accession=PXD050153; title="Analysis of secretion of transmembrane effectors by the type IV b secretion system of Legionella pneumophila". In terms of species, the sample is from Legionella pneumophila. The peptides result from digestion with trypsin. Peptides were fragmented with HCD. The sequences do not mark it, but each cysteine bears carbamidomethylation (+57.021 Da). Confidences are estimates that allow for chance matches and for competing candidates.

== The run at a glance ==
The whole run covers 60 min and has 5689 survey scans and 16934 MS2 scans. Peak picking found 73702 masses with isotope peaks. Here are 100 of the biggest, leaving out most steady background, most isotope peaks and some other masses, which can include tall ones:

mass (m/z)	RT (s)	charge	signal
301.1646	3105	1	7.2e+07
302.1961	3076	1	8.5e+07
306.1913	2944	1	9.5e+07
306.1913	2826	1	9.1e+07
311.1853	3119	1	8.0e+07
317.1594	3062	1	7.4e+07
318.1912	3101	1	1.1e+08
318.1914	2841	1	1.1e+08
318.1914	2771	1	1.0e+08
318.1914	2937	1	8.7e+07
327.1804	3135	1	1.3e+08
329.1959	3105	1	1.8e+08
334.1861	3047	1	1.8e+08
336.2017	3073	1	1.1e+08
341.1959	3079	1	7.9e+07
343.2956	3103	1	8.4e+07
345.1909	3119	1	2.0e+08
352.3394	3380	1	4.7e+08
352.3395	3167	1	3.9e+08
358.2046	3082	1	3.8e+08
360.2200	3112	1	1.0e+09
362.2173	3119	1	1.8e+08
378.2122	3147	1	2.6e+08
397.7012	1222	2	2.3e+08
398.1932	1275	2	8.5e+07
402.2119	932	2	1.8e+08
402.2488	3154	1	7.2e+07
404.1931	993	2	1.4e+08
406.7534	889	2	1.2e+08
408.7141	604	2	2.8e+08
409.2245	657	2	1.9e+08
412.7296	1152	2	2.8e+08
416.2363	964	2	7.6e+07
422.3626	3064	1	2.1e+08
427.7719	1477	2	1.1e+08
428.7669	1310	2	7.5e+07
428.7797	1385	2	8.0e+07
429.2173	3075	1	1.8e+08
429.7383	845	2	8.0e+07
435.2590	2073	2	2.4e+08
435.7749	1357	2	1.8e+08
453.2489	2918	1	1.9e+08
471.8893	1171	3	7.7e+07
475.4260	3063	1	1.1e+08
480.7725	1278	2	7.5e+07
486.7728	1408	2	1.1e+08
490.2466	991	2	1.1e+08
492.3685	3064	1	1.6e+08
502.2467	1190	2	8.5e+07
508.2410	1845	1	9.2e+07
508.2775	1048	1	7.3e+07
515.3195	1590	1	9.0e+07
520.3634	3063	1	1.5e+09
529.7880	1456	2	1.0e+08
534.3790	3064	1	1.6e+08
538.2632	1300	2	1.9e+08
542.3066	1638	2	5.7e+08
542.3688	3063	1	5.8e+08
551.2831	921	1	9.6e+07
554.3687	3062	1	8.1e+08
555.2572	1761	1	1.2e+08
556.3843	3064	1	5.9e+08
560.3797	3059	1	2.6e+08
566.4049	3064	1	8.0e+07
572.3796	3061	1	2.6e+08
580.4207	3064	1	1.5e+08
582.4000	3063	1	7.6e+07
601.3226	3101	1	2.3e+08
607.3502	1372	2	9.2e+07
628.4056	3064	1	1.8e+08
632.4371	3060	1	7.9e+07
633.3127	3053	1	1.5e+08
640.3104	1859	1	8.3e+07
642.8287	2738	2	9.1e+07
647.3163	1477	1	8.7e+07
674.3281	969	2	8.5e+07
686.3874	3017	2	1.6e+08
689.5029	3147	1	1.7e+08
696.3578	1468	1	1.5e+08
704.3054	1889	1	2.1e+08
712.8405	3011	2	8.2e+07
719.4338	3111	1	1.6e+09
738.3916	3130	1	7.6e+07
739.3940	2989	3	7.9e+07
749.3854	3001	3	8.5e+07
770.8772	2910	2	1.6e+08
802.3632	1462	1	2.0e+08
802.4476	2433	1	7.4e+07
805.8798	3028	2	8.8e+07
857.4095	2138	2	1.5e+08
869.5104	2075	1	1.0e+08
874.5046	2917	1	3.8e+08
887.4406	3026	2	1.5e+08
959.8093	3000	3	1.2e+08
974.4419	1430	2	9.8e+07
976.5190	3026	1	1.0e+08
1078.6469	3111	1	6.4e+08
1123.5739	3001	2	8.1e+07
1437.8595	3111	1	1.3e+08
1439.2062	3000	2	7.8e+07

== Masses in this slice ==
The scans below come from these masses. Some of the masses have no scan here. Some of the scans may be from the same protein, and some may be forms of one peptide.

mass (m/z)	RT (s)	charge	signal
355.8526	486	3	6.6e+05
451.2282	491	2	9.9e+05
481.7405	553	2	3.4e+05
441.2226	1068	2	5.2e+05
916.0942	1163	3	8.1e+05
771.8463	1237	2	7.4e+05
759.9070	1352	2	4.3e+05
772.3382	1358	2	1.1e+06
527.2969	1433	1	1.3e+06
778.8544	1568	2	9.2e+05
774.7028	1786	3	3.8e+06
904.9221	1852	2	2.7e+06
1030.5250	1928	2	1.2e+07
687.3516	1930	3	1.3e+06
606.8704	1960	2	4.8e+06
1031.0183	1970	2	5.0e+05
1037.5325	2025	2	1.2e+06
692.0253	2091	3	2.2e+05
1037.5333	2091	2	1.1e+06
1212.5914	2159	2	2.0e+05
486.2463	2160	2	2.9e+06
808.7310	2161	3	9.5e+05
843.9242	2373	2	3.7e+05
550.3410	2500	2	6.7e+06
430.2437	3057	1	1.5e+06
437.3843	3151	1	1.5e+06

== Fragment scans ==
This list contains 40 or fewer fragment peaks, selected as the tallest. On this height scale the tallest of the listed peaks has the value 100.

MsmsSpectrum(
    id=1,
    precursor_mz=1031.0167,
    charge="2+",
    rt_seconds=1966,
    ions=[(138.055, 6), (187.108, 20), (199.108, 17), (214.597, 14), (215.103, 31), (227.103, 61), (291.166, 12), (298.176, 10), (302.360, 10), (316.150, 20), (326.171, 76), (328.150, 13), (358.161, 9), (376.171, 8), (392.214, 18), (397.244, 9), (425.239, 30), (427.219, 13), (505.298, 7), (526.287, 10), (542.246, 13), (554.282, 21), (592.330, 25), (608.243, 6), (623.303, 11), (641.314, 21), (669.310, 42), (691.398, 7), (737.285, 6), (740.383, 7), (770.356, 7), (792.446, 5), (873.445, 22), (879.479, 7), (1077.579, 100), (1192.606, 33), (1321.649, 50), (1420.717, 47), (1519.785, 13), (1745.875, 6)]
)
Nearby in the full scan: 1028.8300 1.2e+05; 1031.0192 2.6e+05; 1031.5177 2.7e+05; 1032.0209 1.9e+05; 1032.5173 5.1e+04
First choice: DVTPEVVEN[Deamidated]PTSTVSLTGSK (0.99)
Source protein: Lpg2884 family Dot/Icm T4SS effector (JBJ86_03875, A0AAN5PF52)
Matched peaks: 291.166: y3, 392.214: y4, 505.298: y5, 592.330: y6, 691.398: y7, 792.446: y8, 879.479: y9, 1077.579: y11, 1192.606: y12, 1321.649: y13, 1420.717: y14, 1519.785: y15, 1745.875: y17, 873.445: y17++, 215.103: b2, 316.150: b3, 542.246: b5, 641.314: b6, 740.383: b7, 623.303: b6-H2O, 187.108: a2, 199.108: internal-TP, 227.103: internal-PE, 298.176: internal-VTP, 326.171: internal-PEV, 328.150: internal-TPE, 425.239: internal-PEVV, 427.219: internal-VTPE, 554.282: internal-PEVVE, 669.310: internal-PEVVEN[Deamidated]

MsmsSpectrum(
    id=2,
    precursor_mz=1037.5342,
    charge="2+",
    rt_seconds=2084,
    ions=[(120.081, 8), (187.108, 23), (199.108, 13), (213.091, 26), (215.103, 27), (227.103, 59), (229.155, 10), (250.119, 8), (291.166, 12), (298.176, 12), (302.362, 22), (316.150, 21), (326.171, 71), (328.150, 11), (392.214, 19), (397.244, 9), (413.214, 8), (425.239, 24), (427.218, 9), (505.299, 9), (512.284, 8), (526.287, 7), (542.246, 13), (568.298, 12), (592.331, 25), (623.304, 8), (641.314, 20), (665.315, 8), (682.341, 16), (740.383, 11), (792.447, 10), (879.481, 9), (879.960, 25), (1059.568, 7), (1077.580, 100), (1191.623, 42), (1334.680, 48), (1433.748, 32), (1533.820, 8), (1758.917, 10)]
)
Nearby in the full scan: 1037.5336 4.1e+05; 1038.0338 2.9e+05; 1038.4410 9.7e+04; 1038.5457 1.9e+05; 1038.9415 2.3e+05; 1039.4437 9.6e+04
Relative to scan 1, this peptide measures about 13.04 Da heavier. Shared peaks include that scan's b7, y3, y4, y5, y6, y8, y9 and y11. Moved by the same mass, divided by the ion's charge: scan 1's y13 to 1334.680, y14 to 1433.748, y17 to 1758.917, y17++ to 879.960.
First choice: DVTPEVVE[Methyl]NPTSTVSLTGSK (0.90)
Source protein: Lpg2884 family Dot/Icm T4SS effector (JBJ86_03875, A0AAN5PF52)
Matched peaks: 291.166: y3, 392.214: y4, 505.299: y5, 592.331: y6, 792.447: y8, 879.481: y9, 1077.580: y11, 1191.623: y12, 1334.680: y13, 1433.748: y14, 1758.917: y17, 879.960: y17++, 215.103: b2, 316.150: b3, 542.246: b5, 641.314: b6, 740.383: b7, 1059.568: y11-H2O, 623.304: b6-H2O, 187.108: a2, 199.108: internal-TP, 227.103: internal-PE, 298.176: internal-VTP, 326.171: internal-PEV, 328.150: internal-TPE, 425.239: internal-PEVV, 427.218: internal-VTPE, 568.298: internal-PEVVE[Methyl], 682.341: internal-PEVVE[Methyl]N

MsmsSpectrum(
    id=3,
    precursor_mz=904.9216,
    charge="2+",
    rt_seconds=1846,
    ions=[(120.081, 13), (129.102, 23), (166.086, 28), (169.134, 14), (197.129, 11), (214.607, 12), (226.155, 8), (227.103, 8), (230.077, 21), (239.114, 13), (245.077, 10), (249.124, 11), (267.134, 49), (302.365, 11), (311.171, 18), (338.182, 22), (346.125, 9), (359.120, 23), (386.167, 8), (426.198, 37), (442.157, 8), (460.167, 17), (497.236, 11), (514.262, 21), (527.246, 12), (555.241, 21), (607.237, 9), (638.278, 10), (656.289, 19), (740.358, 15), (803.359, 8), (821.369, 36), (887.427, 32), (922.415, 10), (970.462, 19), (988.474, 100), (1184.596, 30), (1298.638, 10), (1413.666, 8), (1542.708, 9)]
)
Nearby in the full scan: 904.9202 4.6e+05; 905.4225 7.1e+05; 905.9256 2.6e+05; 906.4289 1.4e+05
First choice: KPSSNPEFTPVNDETF (0.99)
Source protein: Lpg2884 family Dot/Icm T4SS effector (JBJ86_03875, A0AAN5PF52)
Matched peaks: 166.086: y1, 267.134: y2, 821.369: y7, 922.415: y8, 226.155: b2, 514.262: b5, 740.358: b7, 887.427: b8, 988.474: b9, 1184.596: b11, 1298.638: b12, 1413.666: b13, 1542.708: b14, 249.124: y2-H2O, 607.237: y5-H2O, 803.359: y7-H2O, 497.236: b5-NH3, 970.462: b9-H2O, 169.134: internal-PV-CO, 197.129: internal-PV, 227.103: internal-PE, 230.077: internal-ND, 245.077: internal-DE, 311.171: internal-PVN, 346.125: internal-DET, 359.120: internal-NDE, 386.167: internal-PSSN, 426.198: internal-PVND, 460.167: internal-NDET, 555.241: internal-PVNDE, 656.289: internal-PVNDET, 120.081: immonium F

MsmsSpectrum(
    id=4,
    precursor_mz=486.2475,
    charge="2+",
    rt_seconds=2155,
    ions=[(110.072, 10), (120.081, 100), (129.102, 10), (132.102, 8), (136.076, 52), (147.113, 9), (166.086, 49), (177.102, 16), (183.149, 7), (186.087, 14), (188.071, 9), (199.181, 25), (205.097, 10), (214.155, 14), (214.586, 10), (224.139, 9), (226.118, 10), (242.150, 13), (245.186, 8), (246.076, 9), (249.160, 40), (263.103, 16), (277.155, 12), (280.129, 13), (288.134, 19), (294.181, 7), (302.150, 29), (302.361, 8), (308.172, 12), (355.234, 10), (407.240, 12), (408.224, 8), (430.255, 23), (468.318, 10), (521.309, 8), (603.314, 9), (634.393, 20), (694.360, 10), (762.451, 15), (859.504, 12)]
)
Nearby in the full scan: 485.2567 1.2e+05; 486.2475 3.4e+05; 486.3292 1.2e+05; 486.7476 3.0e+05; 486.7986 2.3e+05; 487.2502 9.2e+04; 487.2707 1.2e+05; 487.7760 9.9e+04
First choice: YLGTSVANF (0.60)
Source protein: Lpg2884 family Dot/Icm T4SS effector (JBJ86_03875, A0AAN5PF52), if the peptide is right
Matched peaks: 166.086: y1, 280.129: y2, 277.155: b2, 263.103: y2-NH3, 603.314: b6-H2O, 249.160: a2, 186.087: internal-AN, 120.081: immonium F, 136.076: immonium Y

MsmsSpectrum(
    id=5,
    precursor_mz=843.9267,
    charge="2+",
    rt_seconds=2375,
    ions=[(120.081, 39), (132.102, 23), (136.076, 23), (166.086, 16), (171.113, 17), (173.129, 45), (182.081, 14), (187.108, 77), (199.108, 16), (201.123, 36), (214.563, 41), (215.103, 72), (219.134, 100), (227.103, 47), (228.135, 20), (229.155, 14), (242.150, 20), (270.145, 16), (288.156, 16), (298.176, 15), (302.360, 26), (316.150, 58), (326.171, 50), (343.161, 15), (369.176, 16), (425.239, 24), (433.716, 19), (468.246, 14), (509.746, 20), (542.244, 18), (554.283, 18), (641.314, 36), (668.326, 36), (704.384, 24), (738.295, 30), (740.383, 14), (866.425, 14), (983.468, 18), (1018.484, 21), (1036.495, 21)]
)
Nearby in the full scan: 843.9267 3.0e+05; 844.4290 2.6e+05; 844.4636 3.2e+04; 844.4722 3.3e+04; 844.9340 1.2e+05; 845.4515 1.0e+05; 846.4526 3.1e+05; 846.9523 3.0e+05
Against scan 1, the neutral mass is about 374.18 Da lighter. The peaks in common include that scan's b2, b3, b5, b6 and b7.
First choice: DVTPEVVENPTSTVSL (0.99)
Source protein: Lpg2884 family Dot/Icm T4SS effector (JBJ86_03875, A0AAN5PF52)
Matched peaks: 132.102: y1, 219.134: y2, 704.384: y7, 215.103: b2, 316.150: b3, 542.244: b5, 641.314: b6, 740.383: b7, 983.468: b9, 201.123: y2-H2O, 187.108: a2, 288.156: a3, 171.113: internal-TP-CO, 199.108: internal-TP, 227.103: internal-PE, 298.176: internal-VTP, 326.171: internal-PEV, 343.161: internal-VEN, 425.239: internal-PEVV, 554.283: internal-PEVVE, 668.326: internal-PEVVEN

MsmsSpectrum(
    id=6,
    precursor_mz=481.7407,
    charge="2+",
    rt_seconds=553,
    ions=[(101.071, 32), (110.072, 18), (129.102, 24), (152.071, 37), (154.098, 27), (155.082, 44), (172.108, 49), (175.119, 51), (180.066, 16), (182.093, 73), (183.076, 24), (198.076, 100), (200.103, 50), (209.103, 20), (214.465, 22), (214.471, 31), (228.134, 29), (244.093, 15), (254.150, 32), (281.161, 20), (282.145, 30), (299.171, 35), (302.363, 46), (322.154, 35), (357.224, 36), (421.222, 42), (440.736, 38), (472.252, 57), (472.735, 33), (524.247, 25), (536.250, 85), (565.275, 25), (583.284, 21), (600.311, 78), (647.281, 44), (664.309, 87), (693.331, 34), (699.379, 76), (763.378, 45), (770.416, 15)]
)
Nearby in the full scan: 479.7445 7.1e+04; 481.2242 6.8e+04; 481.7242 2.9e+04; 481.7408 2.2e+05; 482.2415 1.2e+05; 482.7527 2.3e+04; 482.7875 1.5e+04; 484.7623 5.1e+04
First choice: QAVQDVM[Oxidation]R (0.99)
Source protein: UDP-N-acetylglucosamine--N-acetylmuramyl-(pentapeptide) pyrophosphoryl-undecaprenol N-acetylglucosamine transferase (murG, Q5ZXC4)
Matched peaks: 175.119: y1, 322.154: y2, 421.222: y3, 536.250: y4, 664.309: y5, 763.378: y6, 200.103: b2, 299.171: b3, 357.224: y3-CH4SO, 472.252: y4-CH4SO, 600.311: y5-CH4SO, 647.281: y5-NH3, 699.379: y6-CH4SO, 770.416: y7-CH4SO, 182.093: b2-H2O, 183.076: b2-NH3, 281.161: b3-H2O, 282.145: b3-NH3, 524.247: b5-H2O, 101.071: a1, 172.108: a2, 472.735: precursor-H2O++, 228.134: internal-VQ, 244.093: internal-QD

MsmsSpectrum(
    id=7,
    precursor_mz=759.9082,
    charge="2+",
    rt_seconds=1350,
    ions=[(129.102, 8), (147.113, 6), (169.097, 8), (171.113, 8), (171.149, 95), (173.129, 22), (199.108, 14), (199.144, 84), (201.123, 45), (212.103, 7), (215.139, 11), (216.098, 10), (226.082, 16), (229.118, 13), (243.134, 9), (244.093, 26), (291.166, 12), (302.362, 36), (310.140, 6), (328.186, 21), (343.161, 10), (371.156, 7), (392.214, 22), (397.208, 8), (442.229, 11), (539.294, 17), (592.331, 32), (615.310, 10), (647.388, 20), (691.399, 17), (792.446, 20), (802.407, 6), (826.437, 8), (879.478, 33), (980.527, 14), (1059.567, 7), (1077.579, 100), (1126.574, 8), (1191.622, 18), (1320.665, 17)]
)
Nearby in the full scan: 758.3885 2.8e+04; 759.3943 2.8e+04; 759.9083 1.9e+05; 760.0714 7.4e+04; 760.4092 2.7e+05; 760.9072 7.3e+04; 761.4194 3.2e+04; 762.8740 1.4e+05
Compared with scan 1, the neutral mass is about 542.22 Da lighter. The peaks in common include scan 1's y3, y4, y6, y7, y8, y9 and y11.
First choice: VVENPTSTVSLTGSK (0.99)
Source protein: Lpg2884 family Dot/Icm T4SS effector (JBJ86_03875, A0AAN5PF52)
Matched peaks: 147.113: y1, 291.166: y3, 392.214: y4, 592.331: y6, 691.399: y7, 792.446: y8, 879.478: y9, 980.527: y10, 1077.579: y11, 539.294: y11++, 1191.622: y12, 1320.665: y13, 199.144: b2, 328.186: b3, 442.229: b4, 129.102: y1-H2O, 1059.567: y11-H2O, 171.149: a2, 171.113: internal-PT-CO, 173.129: internal-TV-CO, 199.108: internal-PT, 201.123: internal-TV, 212.103: internal-NP, 215.139: internal-LT, 216.098: internal-EN-CO, 226.082: internal-EN-H2O, 229.118: internal-VE, 244.093: internal-EN, 343.161: internal-VEN

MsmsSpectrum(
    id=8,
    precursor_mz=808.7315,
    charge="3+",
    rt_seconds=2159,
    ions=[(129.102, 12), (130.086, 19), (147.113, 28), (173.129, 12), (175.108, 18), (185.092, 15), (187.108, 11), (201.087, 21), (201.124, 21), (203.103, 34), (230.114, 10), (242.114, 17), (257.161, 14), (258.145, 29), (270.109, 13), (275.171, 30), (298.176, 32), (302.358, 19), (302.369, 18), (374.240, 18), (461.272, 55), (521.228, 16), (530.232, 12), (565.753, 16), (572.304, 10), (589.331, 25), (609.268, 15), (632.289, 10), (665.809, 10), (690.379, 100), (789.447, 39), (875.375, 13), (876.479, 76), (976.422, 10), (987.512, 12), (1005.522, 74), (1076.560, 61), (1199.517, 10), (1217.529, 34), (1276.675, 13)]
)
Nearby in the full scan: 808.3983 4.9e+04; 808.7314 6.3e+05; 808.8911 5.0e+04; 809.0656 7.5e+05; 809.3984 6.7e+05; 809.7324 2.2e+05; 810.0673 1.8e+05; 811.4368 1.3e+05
First choice: TTISNDAGDTTASLAESVTQSVQK (0.99)
Source protein: Putative Fis-like DNA-binding protein (fis_1, A0A0C9PC59)
Matched peaks: 147.113: y1, 275.171: y2, 374.240: y3, 461.272: y4, 589.331: y5, 690.379: y6, 789.447: y7, 876.479: y8, 1005.522: y9, 1076.560: y10, 1276.675: y12, 203.103: b2, 632.289: b6, 875.375: b9, 976.422: b10, 129.102: y1-H2O, 130.086: y1-NH3, 257.161: y2-H2O, 258.145: y2-NH3, 572.304: y5-NH3, 987.512: y9-H2O, 185.092: b2-H2O, 298.176: b3-H2O, 1217.529: b13-H2O, 175.108: a2, 173.129: internal-IS-CO, 187.108: internal-SV, 201.087: internal-AE, 201.124: internal-IS, 230.114: internal-TQ

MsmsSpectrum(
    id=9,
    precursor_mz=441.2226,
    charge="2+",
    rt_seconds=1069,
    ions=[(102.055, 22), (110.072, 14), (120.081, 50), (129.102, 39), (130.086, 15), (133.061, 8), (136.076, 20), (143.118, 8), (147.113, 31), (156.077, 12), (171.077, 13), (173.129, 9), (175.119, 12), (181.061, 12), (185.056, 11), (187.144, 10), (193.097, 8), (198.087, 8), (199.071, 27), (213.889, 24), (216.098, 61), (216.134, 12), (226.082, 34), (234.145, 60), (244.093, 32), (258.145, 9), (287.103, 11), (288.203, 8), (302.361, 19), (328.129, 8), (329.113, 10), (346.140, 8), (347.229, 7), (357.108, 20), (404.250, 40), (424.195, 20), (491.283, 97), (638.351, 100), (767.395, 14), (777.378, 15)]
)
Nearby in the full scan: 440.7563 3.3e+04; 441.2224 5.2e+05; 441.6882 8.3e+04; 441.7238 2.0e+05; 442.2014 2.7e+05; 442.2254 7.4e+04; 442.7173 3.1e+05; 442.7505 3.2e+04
First choice: NQ[Deamidated]FSGLSK (0.85); alternatively N[Deamidated]QFSGLSK (0.10)
Localization is not certain.
Source protein: Lpg2884 family Dot/Icm T4SS effector (JBJ86_03875, A0AAN5PF52)
Matched peaks for the first candidate: 147.113: y1, 234.145: y2, 347.229: y3, 404.250: y4, 491.283: y5, 638.351: y6, 767.395: y7, 244.093: b2, 129.102: y1-H2O, 130.086: y1-NH3, 216.134: y2-H2O, 226.082: b2-H2O, 216.098: a2, 258.145: internal-SGL, 120.081: immonium F

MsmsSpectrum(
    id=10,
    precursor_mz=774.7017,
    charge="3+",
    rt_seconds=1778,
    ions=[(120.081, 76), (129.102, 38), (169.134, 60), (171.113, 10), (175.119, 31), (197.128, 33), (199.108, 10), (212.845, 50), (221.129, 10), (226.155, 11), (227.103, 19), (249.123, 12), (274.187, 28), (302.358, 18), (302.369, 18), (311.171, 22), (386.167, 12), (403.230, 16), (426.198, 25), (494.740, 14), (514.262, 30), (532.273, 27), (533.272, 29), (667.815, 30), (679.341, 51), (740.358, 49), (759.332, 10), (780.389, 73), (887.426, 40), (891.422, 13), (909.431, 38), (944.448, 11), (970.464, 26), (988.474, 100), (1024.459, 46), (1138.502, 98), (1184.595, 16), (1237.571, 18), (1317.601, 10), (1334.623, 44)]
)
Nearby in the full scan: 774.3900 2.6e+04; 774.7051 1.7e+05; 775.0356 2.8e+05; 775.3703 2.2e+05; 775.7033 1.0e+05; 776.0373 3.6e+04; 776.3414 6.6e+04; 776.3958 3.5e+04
Against scan 3, this peptide measures about 513.25 Da heavier. Shared peaks include that scan's b2, b5, b7, b8, b9 and b11. Moved by the same mass: that scan's y1 to 679.341 (y5 here), y2 to 780.389 (y6 here), y7 to 1334.623 (y11 here).
First choice: KPSSNPEFTPVNDETFEEVR (0.99)
Source protein: Lpg2884 family Dot/Icm T4SS effector (JBJ86_03875, A0AAN5PF52)
Matched peaks: 175.119: y1, 274.187: y2, 403.230: y3, 532.273: y4, 679.341: y5, 780.389: y6, 909.431: y7, 1024.459: y8, 1138.502: y9, 1237.571: y10, 1334.623: y11, 667.815: y11++, 226.155: b2, 514.262: b5, 740.358: b7, 887.426: b8, 988.474: b9, 494.740: b9++, 1184.595: b11, 891.422: y7-H2O, 1317.601: y11-NH3, 249.123: b5-NH3++, 970.464: b9-H2O, 169.134: internal-PV-CO, 171.113: internal-TP-CO, 197.128: internal-PV, 199.108: internal-TP, 227.103: internal-PE, 311.171: internal-PVN, 386.167: internal-PSSN, 426.198: internal-PVND, 120.081: immonium F

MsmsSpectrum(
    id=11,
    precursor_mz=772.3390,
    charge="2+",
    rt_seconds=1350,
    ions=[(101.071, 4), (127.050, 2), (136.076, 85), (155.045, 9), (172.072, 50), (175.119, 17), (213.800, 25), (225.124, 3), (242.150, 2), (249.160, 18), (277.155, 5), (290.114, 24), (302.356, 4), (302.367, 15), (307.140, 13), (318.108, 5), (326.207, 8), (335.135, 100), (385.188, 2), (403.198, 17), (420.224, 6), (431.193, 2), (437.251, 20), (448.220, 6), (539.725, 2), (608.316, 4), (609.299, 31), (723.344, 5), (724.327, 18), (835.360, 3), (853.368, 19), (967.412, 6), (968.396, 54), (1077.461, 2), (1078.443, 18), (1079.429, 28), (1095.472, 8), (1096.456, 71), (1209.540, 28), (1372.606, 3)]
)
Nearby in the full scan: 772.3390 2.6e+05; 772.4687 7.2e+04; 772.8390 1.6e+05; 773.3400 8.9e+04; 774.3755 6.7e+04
First choice: GNYIQDEDGN[Deamidated]YVR (0.98)
Source protein: Lpg2884 family Dot/Icm T4SS effector (JBJ86_03875, A0AAN5PF52)
Matched peaks: 175.119: y1, 437.251: y3, 609.299: y5, 724.327: y6, 853.368: y7, 968.396: y8, 1096.456: y9, 1209.540: y10, 1372.606: y11, 172.072: b2, 335.135: b3, 448.220: b4, 420.224: y3-NH3, 835.360: y7-H2O, 1078.443: y9-H2O, 1079.429: y9-NH3, 539.725: y9-H2O++, 155.045: b2-NH3, 318.108: b3-NH3, 431.193: b4-NH3, 307.140: a3, 242.150: internal-IQ, 249.160: internal-YI-CO, 277.155: internal-YI, 101.071: immonium Q, 136.076: immonium Y

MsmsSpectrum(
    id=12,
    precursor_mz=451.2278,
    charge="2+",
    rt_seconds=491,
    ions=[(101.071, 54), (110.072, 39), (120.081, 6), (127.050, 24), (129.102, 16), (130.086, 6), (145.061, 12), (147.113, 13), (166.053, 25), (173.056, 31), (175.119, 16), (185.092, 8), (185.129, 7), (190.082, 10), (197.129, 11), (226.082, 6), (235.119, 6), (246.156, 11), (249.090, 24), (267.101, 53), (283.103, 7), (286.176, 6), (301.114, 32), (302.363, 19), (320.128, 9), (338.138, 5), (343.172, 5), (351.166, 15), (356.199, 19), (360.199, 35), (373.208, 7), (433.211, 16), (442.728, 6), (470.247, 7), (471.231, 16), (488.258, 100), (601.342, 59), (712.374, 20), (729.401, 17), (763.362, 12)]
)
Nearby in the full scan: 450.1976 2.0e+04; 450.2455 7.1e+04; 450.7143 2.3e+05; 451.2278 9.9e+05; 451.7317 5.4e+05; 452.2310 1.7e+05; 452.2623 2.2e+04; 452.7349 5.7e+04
First choice: GDQIQNAR (0.99)
Source protein: UDP-N-acetylglucosamine--N-acetylmuramyl-(pentapeptide) pyrophosphoryl-undecaprenol N-acetylglucosamine transferase (murG, Q5ZXC4)
Matched peaks: 175.119: y1, 246.156: y2, 360.199: y3, 488.258: y4, 601.342: y5, 729.401: y6, 173.056: b2, 301.114: b3, 343.172: y3-NH3, 470.247: y4-H2O, 471.231: y4-NH3, 712.374: y6-NH3, 283.103: b3-H2O, 145.061: a2, 101.071: immonium Q

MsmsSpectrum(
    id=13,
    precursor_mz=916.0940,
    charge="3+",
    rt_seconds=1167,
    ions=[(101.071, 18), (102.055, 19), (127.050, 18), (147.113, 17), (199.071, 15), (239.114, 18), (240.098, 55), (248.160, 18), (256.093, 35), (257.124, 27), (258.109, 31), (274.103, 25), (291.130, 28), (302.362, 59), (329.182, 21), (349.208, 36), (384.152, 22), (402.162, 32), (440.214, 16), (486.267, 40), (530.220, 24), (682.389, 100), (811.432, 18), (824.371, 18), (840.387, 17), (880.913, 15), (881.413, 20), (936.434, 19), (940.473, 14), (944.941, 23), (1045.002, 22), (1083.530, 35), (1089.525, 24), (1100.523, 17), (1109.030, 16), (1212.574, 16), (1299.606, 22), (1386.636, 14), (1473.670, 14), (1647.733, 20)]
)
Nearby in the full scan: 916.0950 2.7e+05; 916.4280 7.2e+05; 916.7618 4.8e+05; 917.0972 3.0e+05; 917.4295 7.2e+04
First choice: GSEQQQTVQLSSSSSEE[Methyl]EEPVHTTK (0.85)
Source protein: Lpg2884 family Dot/Icm T4SS effector (JBJ86_03875, A0AAN5PF52)
Matched peaks: 147.113: y1, 248.160: y2, 349.208: y3, 486.267: y4, 682.389: y6, 811.432: y7, 940.473: y8, 1083.530: y9, 1212.574: y10, 1299.606: y11, 1386.636: y12, 1473.670: y13, 1647.733: y15, 824.371: y15++, 880.913: y16++, 944.941: y17++, 1045.002: y19++, 1109.030: y20++, 274.103: b3, 402.162: b4, 530.220: b5, 936.434: y17-NH3++, 1100.523: y20-NH3++, 127.050: b2-H2O, 256.093: b3-H2O, 384.152: b4-H2O, 840.387: b8-H2O, 239.114: internal-HT, 240.098: internal-EQ-H2O, 257.124: internal-QQ, 258.109: internal-EQ, 329.182: internal-QTV, 101.071: immonium Q, 102.055: immonium E, 881.413: y16++ isotope

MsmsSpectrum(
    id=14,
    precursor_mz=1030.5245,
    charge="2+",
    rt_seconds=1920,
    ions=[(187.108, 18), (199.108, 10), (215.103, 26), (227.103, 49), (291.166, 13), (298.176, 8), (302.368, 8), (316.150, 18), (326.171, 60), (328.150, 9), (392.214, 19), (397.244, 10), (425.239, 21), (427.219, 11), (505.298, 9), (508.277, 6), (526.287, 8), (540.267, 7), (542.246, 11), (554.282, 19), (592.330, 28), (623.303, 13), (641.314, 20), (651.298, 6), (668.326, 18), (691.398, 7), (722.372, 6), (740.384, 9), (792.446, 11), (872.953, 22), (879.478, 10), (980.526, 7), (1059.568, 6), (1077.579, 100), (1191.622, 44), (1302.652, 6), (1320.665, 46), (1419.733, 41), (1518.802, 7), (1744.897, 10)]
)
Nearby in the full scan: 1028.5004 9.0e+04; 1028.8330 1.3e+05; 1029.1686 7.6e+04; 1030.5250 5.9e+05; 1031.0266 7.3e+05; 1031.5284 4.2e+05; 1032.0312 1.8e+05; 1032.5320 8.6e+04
Relative to scan 1, this peptide measures about 0.98 Da lighter. Recurring here: that scan's y3, y4, y5, y6, y7, y8, y9 and y11. Shifted by that mass: that scan's y12 to 1191.622, y13 to 1320.665, y14 to 1419.733, y15 to 1518.802, y17 to 1744.897.
First choice: DVTPEVVENPTSTVSLTGSK (0.99)
Source protein: Lpg2884 family Dot/Icm T4SS effector (JBJ86_03875, A0AAN5PF52)
Matched peaks: 291.166: y3, 392.214: y4, 505.298: y5, 592.330: y6, 691.398: y7, 792.446: y8, 879.478: y9, 980.526: y10, 1077.579: y11, 1191.622: y12, 1320.665: y13, 1419.733: y14, 1518.802: y15, 1744.897: y17, 872.953: y17++, 215.103: b2, 316.150: b3, 542.246: b5, 641.314: b6, 740.384: b7, 1059.568: y11-H2O, 1302.652: y13-H2O, 623.303: b6-H2O, 722.372: b7-H2O, 187.108: a2, 199.108: internal-TP, 227.103: internal-PE, 298.176: internal-VTP, 326.171: internal-PEV, 328.150: internal-TPE, 425.239: internal-PEVV, 427.219: internal-VTPE, 554.282: internal-PEVVE, 668.326: internal-PEVVEN

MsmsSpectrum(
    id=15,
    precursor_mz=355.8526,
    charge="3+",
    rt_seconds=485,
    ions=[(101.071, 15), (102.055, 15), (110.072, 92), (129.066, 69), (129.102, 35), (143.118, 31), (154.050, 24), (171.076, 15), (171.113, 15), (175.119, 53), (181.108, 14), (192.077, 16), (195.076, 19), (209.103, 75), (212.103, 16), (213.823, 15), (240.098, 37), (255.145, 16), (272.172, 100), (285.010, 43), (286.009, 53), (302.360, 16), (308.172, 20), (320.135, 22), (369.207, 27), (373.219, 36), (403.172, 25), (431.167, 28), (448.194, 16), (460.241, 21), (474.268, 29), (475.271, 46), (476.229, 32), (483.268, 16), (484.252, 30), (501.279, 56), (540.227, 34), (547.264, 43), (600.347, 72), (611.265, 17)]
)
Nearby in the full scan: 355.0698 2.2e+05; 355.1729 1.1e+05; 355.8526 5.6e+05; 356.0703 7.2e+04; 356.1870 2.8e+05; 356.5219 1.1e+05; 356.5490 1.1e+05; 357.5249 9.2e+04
First choice: EQAHVQTPR (0.99)
Source protein: UDP-N-acetylglucosamine--N-acetylmuramyl-(pentapeptide) pyrophosphoryl-undecaprenol N-acetylglucosamine transferase (murG, Q5ZXC4)
Matched peaks: 175.119: y1, 272.172: y2, 373.219: y3, 501.279: y4, 600.347: y5, 369.207: y6++, 255.145: y2-NH3, 483.268: y4-H2O, 484.252: y4-NH3, 460.241: y8-NH3++, 240.098: b2-H2O, 448.194: b4-H2O, 547.264: b5-H2O, 102.055: a1, 181.108: internal-AH-CO, 209.103: internal-AH, 308.172: internal-AHV, 101.071: immonium Q, 110.072: immonium H

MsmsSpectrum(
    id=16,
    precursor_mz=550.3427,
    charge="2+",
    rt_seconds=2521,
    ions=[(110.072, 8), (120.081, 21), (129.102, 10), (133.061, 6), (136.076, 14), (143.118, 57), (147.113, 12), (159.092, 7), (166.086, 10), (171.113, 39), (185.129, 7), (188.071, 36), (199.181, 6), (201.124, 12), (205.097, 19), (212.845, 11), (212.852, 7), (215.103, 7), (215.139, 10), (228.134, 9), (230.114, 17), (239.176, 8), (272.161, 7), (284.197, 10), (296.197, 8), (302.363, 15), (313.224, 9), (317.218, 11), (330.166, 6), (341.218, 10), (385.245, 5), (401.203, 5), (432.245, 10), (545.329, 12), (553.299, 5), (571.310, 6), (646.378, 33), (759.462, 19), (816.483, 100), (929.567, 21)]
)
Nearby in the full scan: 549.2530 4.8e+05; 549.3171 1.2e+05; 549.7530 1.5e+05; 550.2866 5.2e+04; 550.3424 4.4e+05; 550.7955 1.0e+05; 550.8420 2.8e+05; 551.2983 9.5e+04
First choice: GLIGLTLDAVK (0.99)
Source protein: Lpg2884 family Dot/Icm T4SS effector (JBJ86_03875, A0AAN5PF52)
Matched peaks: 147.113: y1, 317.218: y3, 432.245: y4, 545.329: y5, 646.378: y6, 759.462: y7, 816.483: y8, 929.567: y9, 171.113: b2, 284.197: b3, 341.218: b4, 129.102: y1-H2O, 143.118: a2, 313.224: a4, 215.139: internal-LT, 272.161: internal-GLT, 330.166: internal-TLD, 385.245: internal-IGLT, 401.203: internal-TLDA

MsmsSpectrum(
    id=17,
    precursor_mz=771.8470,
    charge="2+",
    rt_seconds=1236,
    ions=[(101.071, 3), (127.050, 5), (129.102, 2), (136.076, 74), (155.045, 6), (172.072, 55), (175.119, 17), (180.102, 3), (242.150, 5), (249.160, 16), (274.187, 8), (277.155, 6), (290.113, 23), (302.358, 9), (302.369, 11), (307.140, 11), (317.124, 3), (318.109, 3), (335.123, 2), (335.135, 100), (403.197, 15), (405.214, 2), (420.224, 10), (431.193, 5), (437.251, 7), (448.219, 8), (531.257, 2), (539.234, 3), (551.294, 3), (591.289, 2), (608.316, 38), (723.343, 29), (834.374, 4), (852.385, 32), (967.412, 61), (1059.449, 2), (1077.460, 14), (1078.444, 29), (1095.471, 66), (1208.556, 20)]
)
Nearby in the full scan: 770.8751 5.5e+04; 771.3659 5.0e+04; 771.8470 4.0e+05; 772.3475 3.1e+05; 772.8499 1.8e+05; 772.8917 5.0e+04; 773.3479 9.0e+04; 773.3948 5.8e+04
Against scan 11, the neutral mass is about 0.98 Da lighter. Shared peaks include that scan's b2, b3, b4, y1 and y3. Moved by the same mass: scan 11's y5 to 608.316, y6 to 723.343, y7 to 852.385, y8 to 967.412, y9 to 1095.471.
First choice: GNYIQDEDGNYVR (0.99)
Source protein: Lpg2884 family Dot/Icm T4SS effector (JBJ86_03875, A0AAN5PF52)
Matched peaks: 175.119: y1, 274.187: y2, 437.251: y3, 551.294: y4, 608.316: y5, 723.343: y6, 852.385: y7, 967.412: y8, 1095.471: y9, 1208.556: y10, 172.072: b2, 335.135: b3, 448.219: b4, 420.224: y3-NH3, 591.289: y5-NH3, 834.374: y7-H2O, 1077.460: y9-H2O, 1078.444: y9-NH3, 539.234: y9-H2O++, 155.045: b2-NH3, 317.124: b3-H2O, 318.109: b3-NH3, 431.193: b4-NH3, 307.140: a3, 242.150: internal-IQ, 249.160: internal-YI-CO, 277.155: internal-YI, 405.214: internal-YIQ, 101.071: immonium Q, 136.076: immonium Y

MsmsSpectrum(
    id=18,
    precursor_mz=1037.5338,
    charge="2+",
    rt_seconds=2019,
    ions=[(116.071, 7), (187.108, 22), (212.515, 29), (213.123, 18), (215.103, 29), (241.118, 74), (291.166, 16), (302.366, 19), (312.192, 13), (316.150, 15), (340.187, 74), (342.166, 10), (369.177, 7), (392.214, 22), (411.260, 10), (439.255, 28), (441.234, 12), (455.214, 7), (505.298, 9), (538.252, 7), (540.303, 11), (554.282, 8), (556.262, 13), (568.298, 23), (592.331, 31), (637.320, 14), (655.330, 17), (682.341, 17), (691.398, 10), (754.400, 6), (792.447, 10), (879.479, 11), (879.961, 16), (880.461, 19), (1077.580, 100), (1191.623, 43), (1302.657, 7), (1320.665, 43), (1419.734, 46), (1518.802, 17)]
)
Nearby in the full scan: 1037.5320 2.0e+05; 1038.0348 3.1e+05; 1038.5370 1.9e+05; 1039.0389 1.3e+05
The same precursor as scan 2. A modification may sit on another residue here, which would move the fragments between the two sites. Shared peaks include that scan's y4, y5, y6, y8, y9, y11, y12 and y17++.
First choice: DVTPE[Methyl]VVENPTSTVSLTGSK (0.90)
Source protein: Lpg2884 family Dot/Icm T4SS effector (JBJ86_03875, A0AAN5PF52)
Matched peaks: 291.166: y3, 392.214: y4, 505.298: y5, 592.331: y6, 691.398: y7, 792.447: y8, 879.479: y9, 1077.580: y11, 1191.623: y12, 1320.665: y13, 1419.734: y14, 1518.802: y15, 879.961: y17++, 215.103: b2, 316.150: b3, 556.262: b5, 655.330: b6, 754.400: b7, 1302.657: y13-H2O, 538.252: b5-H2O, 637.320: b6-H2O, 187.108: a2, 213.123: internal-PE[Methyl]-CO, 241.118: internal-PE[Methyl], 340.187: internal-PE[Methyl]V, 342.166: internal-TPE[Methyl], 439.255: internal-PE[Methyl]VV, 441.234: internal-VTPE[Methyl], 568.298: internal-PE[Methyl]VVE, 682.341: internal-PE[Methyl]VVEN, 880.461: y17++ isotope

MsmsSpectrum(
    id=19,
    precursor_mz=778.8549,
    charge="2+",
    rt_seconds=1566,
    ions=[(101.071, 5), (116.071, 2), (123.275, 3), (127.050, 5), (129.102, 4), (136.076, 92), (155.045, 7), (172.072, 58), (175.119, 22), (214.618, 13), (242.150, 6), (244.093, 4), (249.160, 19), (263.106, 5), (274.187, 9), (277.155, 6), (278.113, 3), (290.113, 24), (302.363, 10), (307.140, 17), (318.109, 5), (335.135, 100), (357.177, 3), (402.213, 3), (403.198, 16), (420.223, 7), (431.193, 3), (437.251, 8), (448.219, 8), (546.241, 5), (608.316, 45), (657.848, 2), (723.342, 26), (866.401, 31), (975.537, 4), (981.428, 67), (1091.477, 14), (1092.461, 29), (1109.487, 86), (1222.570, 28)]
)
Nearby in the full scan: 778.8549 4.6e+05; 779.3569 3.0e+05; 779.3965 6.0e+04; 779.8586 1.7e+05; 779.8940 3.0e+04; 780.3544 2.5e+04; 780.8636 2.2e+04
Compared with scan 17, this peptide measures about 14.02 Da heavier. Shared peaks include scan 17's b2, b3, b4, y1, y2, y3, y5 and y6. Moved by the same mass: scan 17's y7 to 866.401, y8 to 981.428, y9 to 1109.487, y10 to 1222.570.
First choice: GNYIQDE[Methyl]DGNYVR (0.90)
Source protein: Lpg2884 family Dot/Icm T4SS effector (JBJ86_03875, A0AAN5PF52)
Matched peaks: 175.119: y1, 274.187: y2, 437.251: y3, 608.316: y5, 723.342: y6, 866.401: y7, 981.428: y8, 1109.487: y9, 1222.570: y10, 172.072: b2, 335.135: b3, 448.219: b4, 420.223: y3-NH3, 1091.477: y9-H2O, 1092.461: y9-NH3, 546.241: y9-H2O++, 155.045: b2-NH3, 318.109: b3-NH3, 431.193: b4-NH3, 307.140: a3, 242.150: internal-IQ, 244.093: internal-QD, 249.160: internal-YI-CO, 277.155: internal-YI, 278.113: internal-NY, 357.177: internal-IQD, 101.071: immonium Q, 136.076: immonium Y

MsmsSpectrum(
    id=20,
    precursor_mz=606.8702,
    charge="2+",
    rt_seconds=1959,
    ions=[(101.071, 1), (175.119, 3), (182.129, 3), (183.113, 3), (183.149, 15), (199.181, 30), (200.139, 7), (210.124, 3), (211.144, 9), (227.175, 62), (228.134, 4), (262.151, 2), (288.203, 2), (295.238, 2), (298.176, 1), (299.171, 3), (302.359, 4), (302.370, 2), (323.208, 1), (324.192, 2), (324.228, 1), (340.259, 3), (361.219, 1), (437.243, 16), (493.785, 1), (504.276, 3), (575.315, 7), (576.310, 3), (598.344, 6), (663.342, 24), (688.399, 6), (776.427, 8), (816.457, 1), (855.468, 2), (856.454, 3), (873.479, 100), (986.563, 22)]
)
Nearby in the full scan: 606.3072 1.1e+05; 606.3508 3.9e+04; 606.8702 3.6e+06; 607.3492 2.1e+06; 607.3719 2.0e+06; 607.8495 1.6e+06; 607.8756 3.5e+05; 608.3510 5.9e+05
First choice: ILIPISSQVSR (0.99)
Source protein: UDP-N-acetylglucosamine--N-acetylmuramyl-(pentapeptide) pyrophosphoryl-undecaprenol N-acetylglucosamine transferase (murG, Q5ZXC4)
Matched peaks: 175.119: y1, 262.151: y2, 361.219: y3, 576.310: y5, 663.342: y6, 776.427: y7, 873.479: y8, 437.243: y8++, 986.563: y9, 493.785: y9++, 227.175: b2, 340.259: b3, 855.468: y8-H2O, 856.454: y8-NH3, 199.181: a2, 183.149: internal-IP-CO, 200.139: internal-QV-CO, 211.144: internal-IP, 228.134: internal-QV, 298.176: internal-PIS, 324.228: internal-LIP, 101.071: immonium Q

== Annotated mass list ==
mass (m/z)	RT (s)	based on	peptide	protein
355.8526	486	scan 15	EQAHVQTPR	murG
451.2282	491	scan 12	GDQIQNAR	murG
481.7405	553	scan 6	QAVQDVM[Oxidation]R	murG
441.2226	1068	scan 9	NQ[Deamidated]FSGLSK (site uncertain)	Lpg2884 family Dot/Icm T4SS effector (A0AAN5PF52)
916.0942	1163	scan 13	GSEQQQTVQLSSSSSEE[Methyl]EEPVHTTK	Lpg2884 family Dot/Icm T4SS effector (A0AAN5PF52)
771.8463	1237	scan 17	GNYIQDEDGNYVR	Lpg2884 family Dot/Icm T4SS effector (A0AAN5PF52)
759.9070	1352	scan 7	VVENPTSTVSLTGSK	Lpg2884 family Dot/Icm T4SS effector (A0AAN5PF52)
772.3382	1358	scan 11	GNYIQDEDGN[Deamidated]YVR	Lpg2884 family Dot/Icm T4SS effector (A0AAN5PF52)
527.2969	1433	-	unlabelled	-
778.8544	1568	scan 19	GNYIQDE[Methyl]DGNYVR	Lpg2884 family Dot/Icm T4SS effector (A0AAN5PF52)
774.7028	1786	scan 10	KPSSNPEFTPVNDETFEEVR	Lpg2884 family Dot/Icm T4SS effector (A0AAN5PF52)
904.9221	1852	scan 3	KPSSNPEFTPVNDETF	Lpg2884 family Dot/Icm T4SS effector (A0AAN5PF52)
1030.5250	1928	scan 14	DVTPEVVENPTSTVSLTGSK	Lpg2884 family Dot/Icm T4SS effector (A0AAN5PF52)
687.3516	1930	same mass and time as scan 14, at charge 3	DVTPEVVENPTSTVSLTGSK	Lpg2884 family Dot/Icm T4SS effector (A0AAN5PF52)
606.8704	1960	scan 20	ILIPISSQVSR	murG
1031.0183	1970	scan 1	DVTPEVVEN[Deamidated]PTSTVSLTGSK	Lpg2884 family Dot/Icm T4SS effector (A0AAN5PF52)
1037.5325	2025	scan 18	DVTPE[Methyl]VVENPTSTVSLTGSK	Lpg2884 family Dot/Icm T4SS effector (A0AAN5PF52)
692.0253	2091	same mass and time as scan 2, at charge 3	DVTPEVVE[Methyl]NPTSTVSLTGSK	Lpg2884 family Dot/Icm T4SS effector (A0AAN5PF52)
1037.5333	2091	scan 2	DVTPEVVE[Methyl]NPTSTVSLTGSK	Lpg2884 family Dot/Icm T4SS effector (A0AAN5PF52)
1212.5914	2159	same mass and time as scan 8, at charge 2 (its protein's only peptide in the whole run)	TTISNDAGDTTASLAESVTQSVQK	Putative Fis-like DNA-binding protein (A0A0C9PC59) (rests on one peptide)
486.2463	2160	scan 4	YLGTSVANF (uncertain)	Lpg2884 family Dot/Icm T4SS effector (A0AAN5PF52), if the peptide is right
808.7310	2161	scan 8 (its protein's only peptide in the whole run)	TTISNDAGDTTASLAESVTQSVQK	Putative Fis-like DNA-binding protein (A0A0C9PC59) (rests on one peptide)
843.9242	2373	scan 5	DVTPEVVENPTSTVSL	Lpg2884 family Dot/Icm T4SS effector (A0AAN5PF52)
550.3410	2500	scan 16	GLIGLTLDAVK	Lpg2884 family Dot/Icm T4SS effector (A0AAN5PF52)
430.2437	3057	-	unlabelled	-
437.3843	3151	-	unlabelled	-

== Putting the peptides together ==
- Scans 1, 2, 3, 5, 7, 9, 10, 11, 13, 14, 16, 17, 18 and 19: 9 peptides of Lpg2884 family Dot/Icm T4SS effector (JBJ86_03875, A0AAN5PF52). These scans cover residues 35-47, 50-60, 166-185, 187-219 and 226-245 of its 245 residues. Scan 4 may belong here too.
- Scans 6, 12, 15 and 20: 4 peptides of UDP-N-acetylglucosamine--N-acetylmuramyl-(pentapeptide) pyrophosphoryl-undecaprenol N-acetylglucosamine transferase (murG, Q5ZXC4). These scans cover residues 278-296, 319-326 and 353-361 of its 363 residues.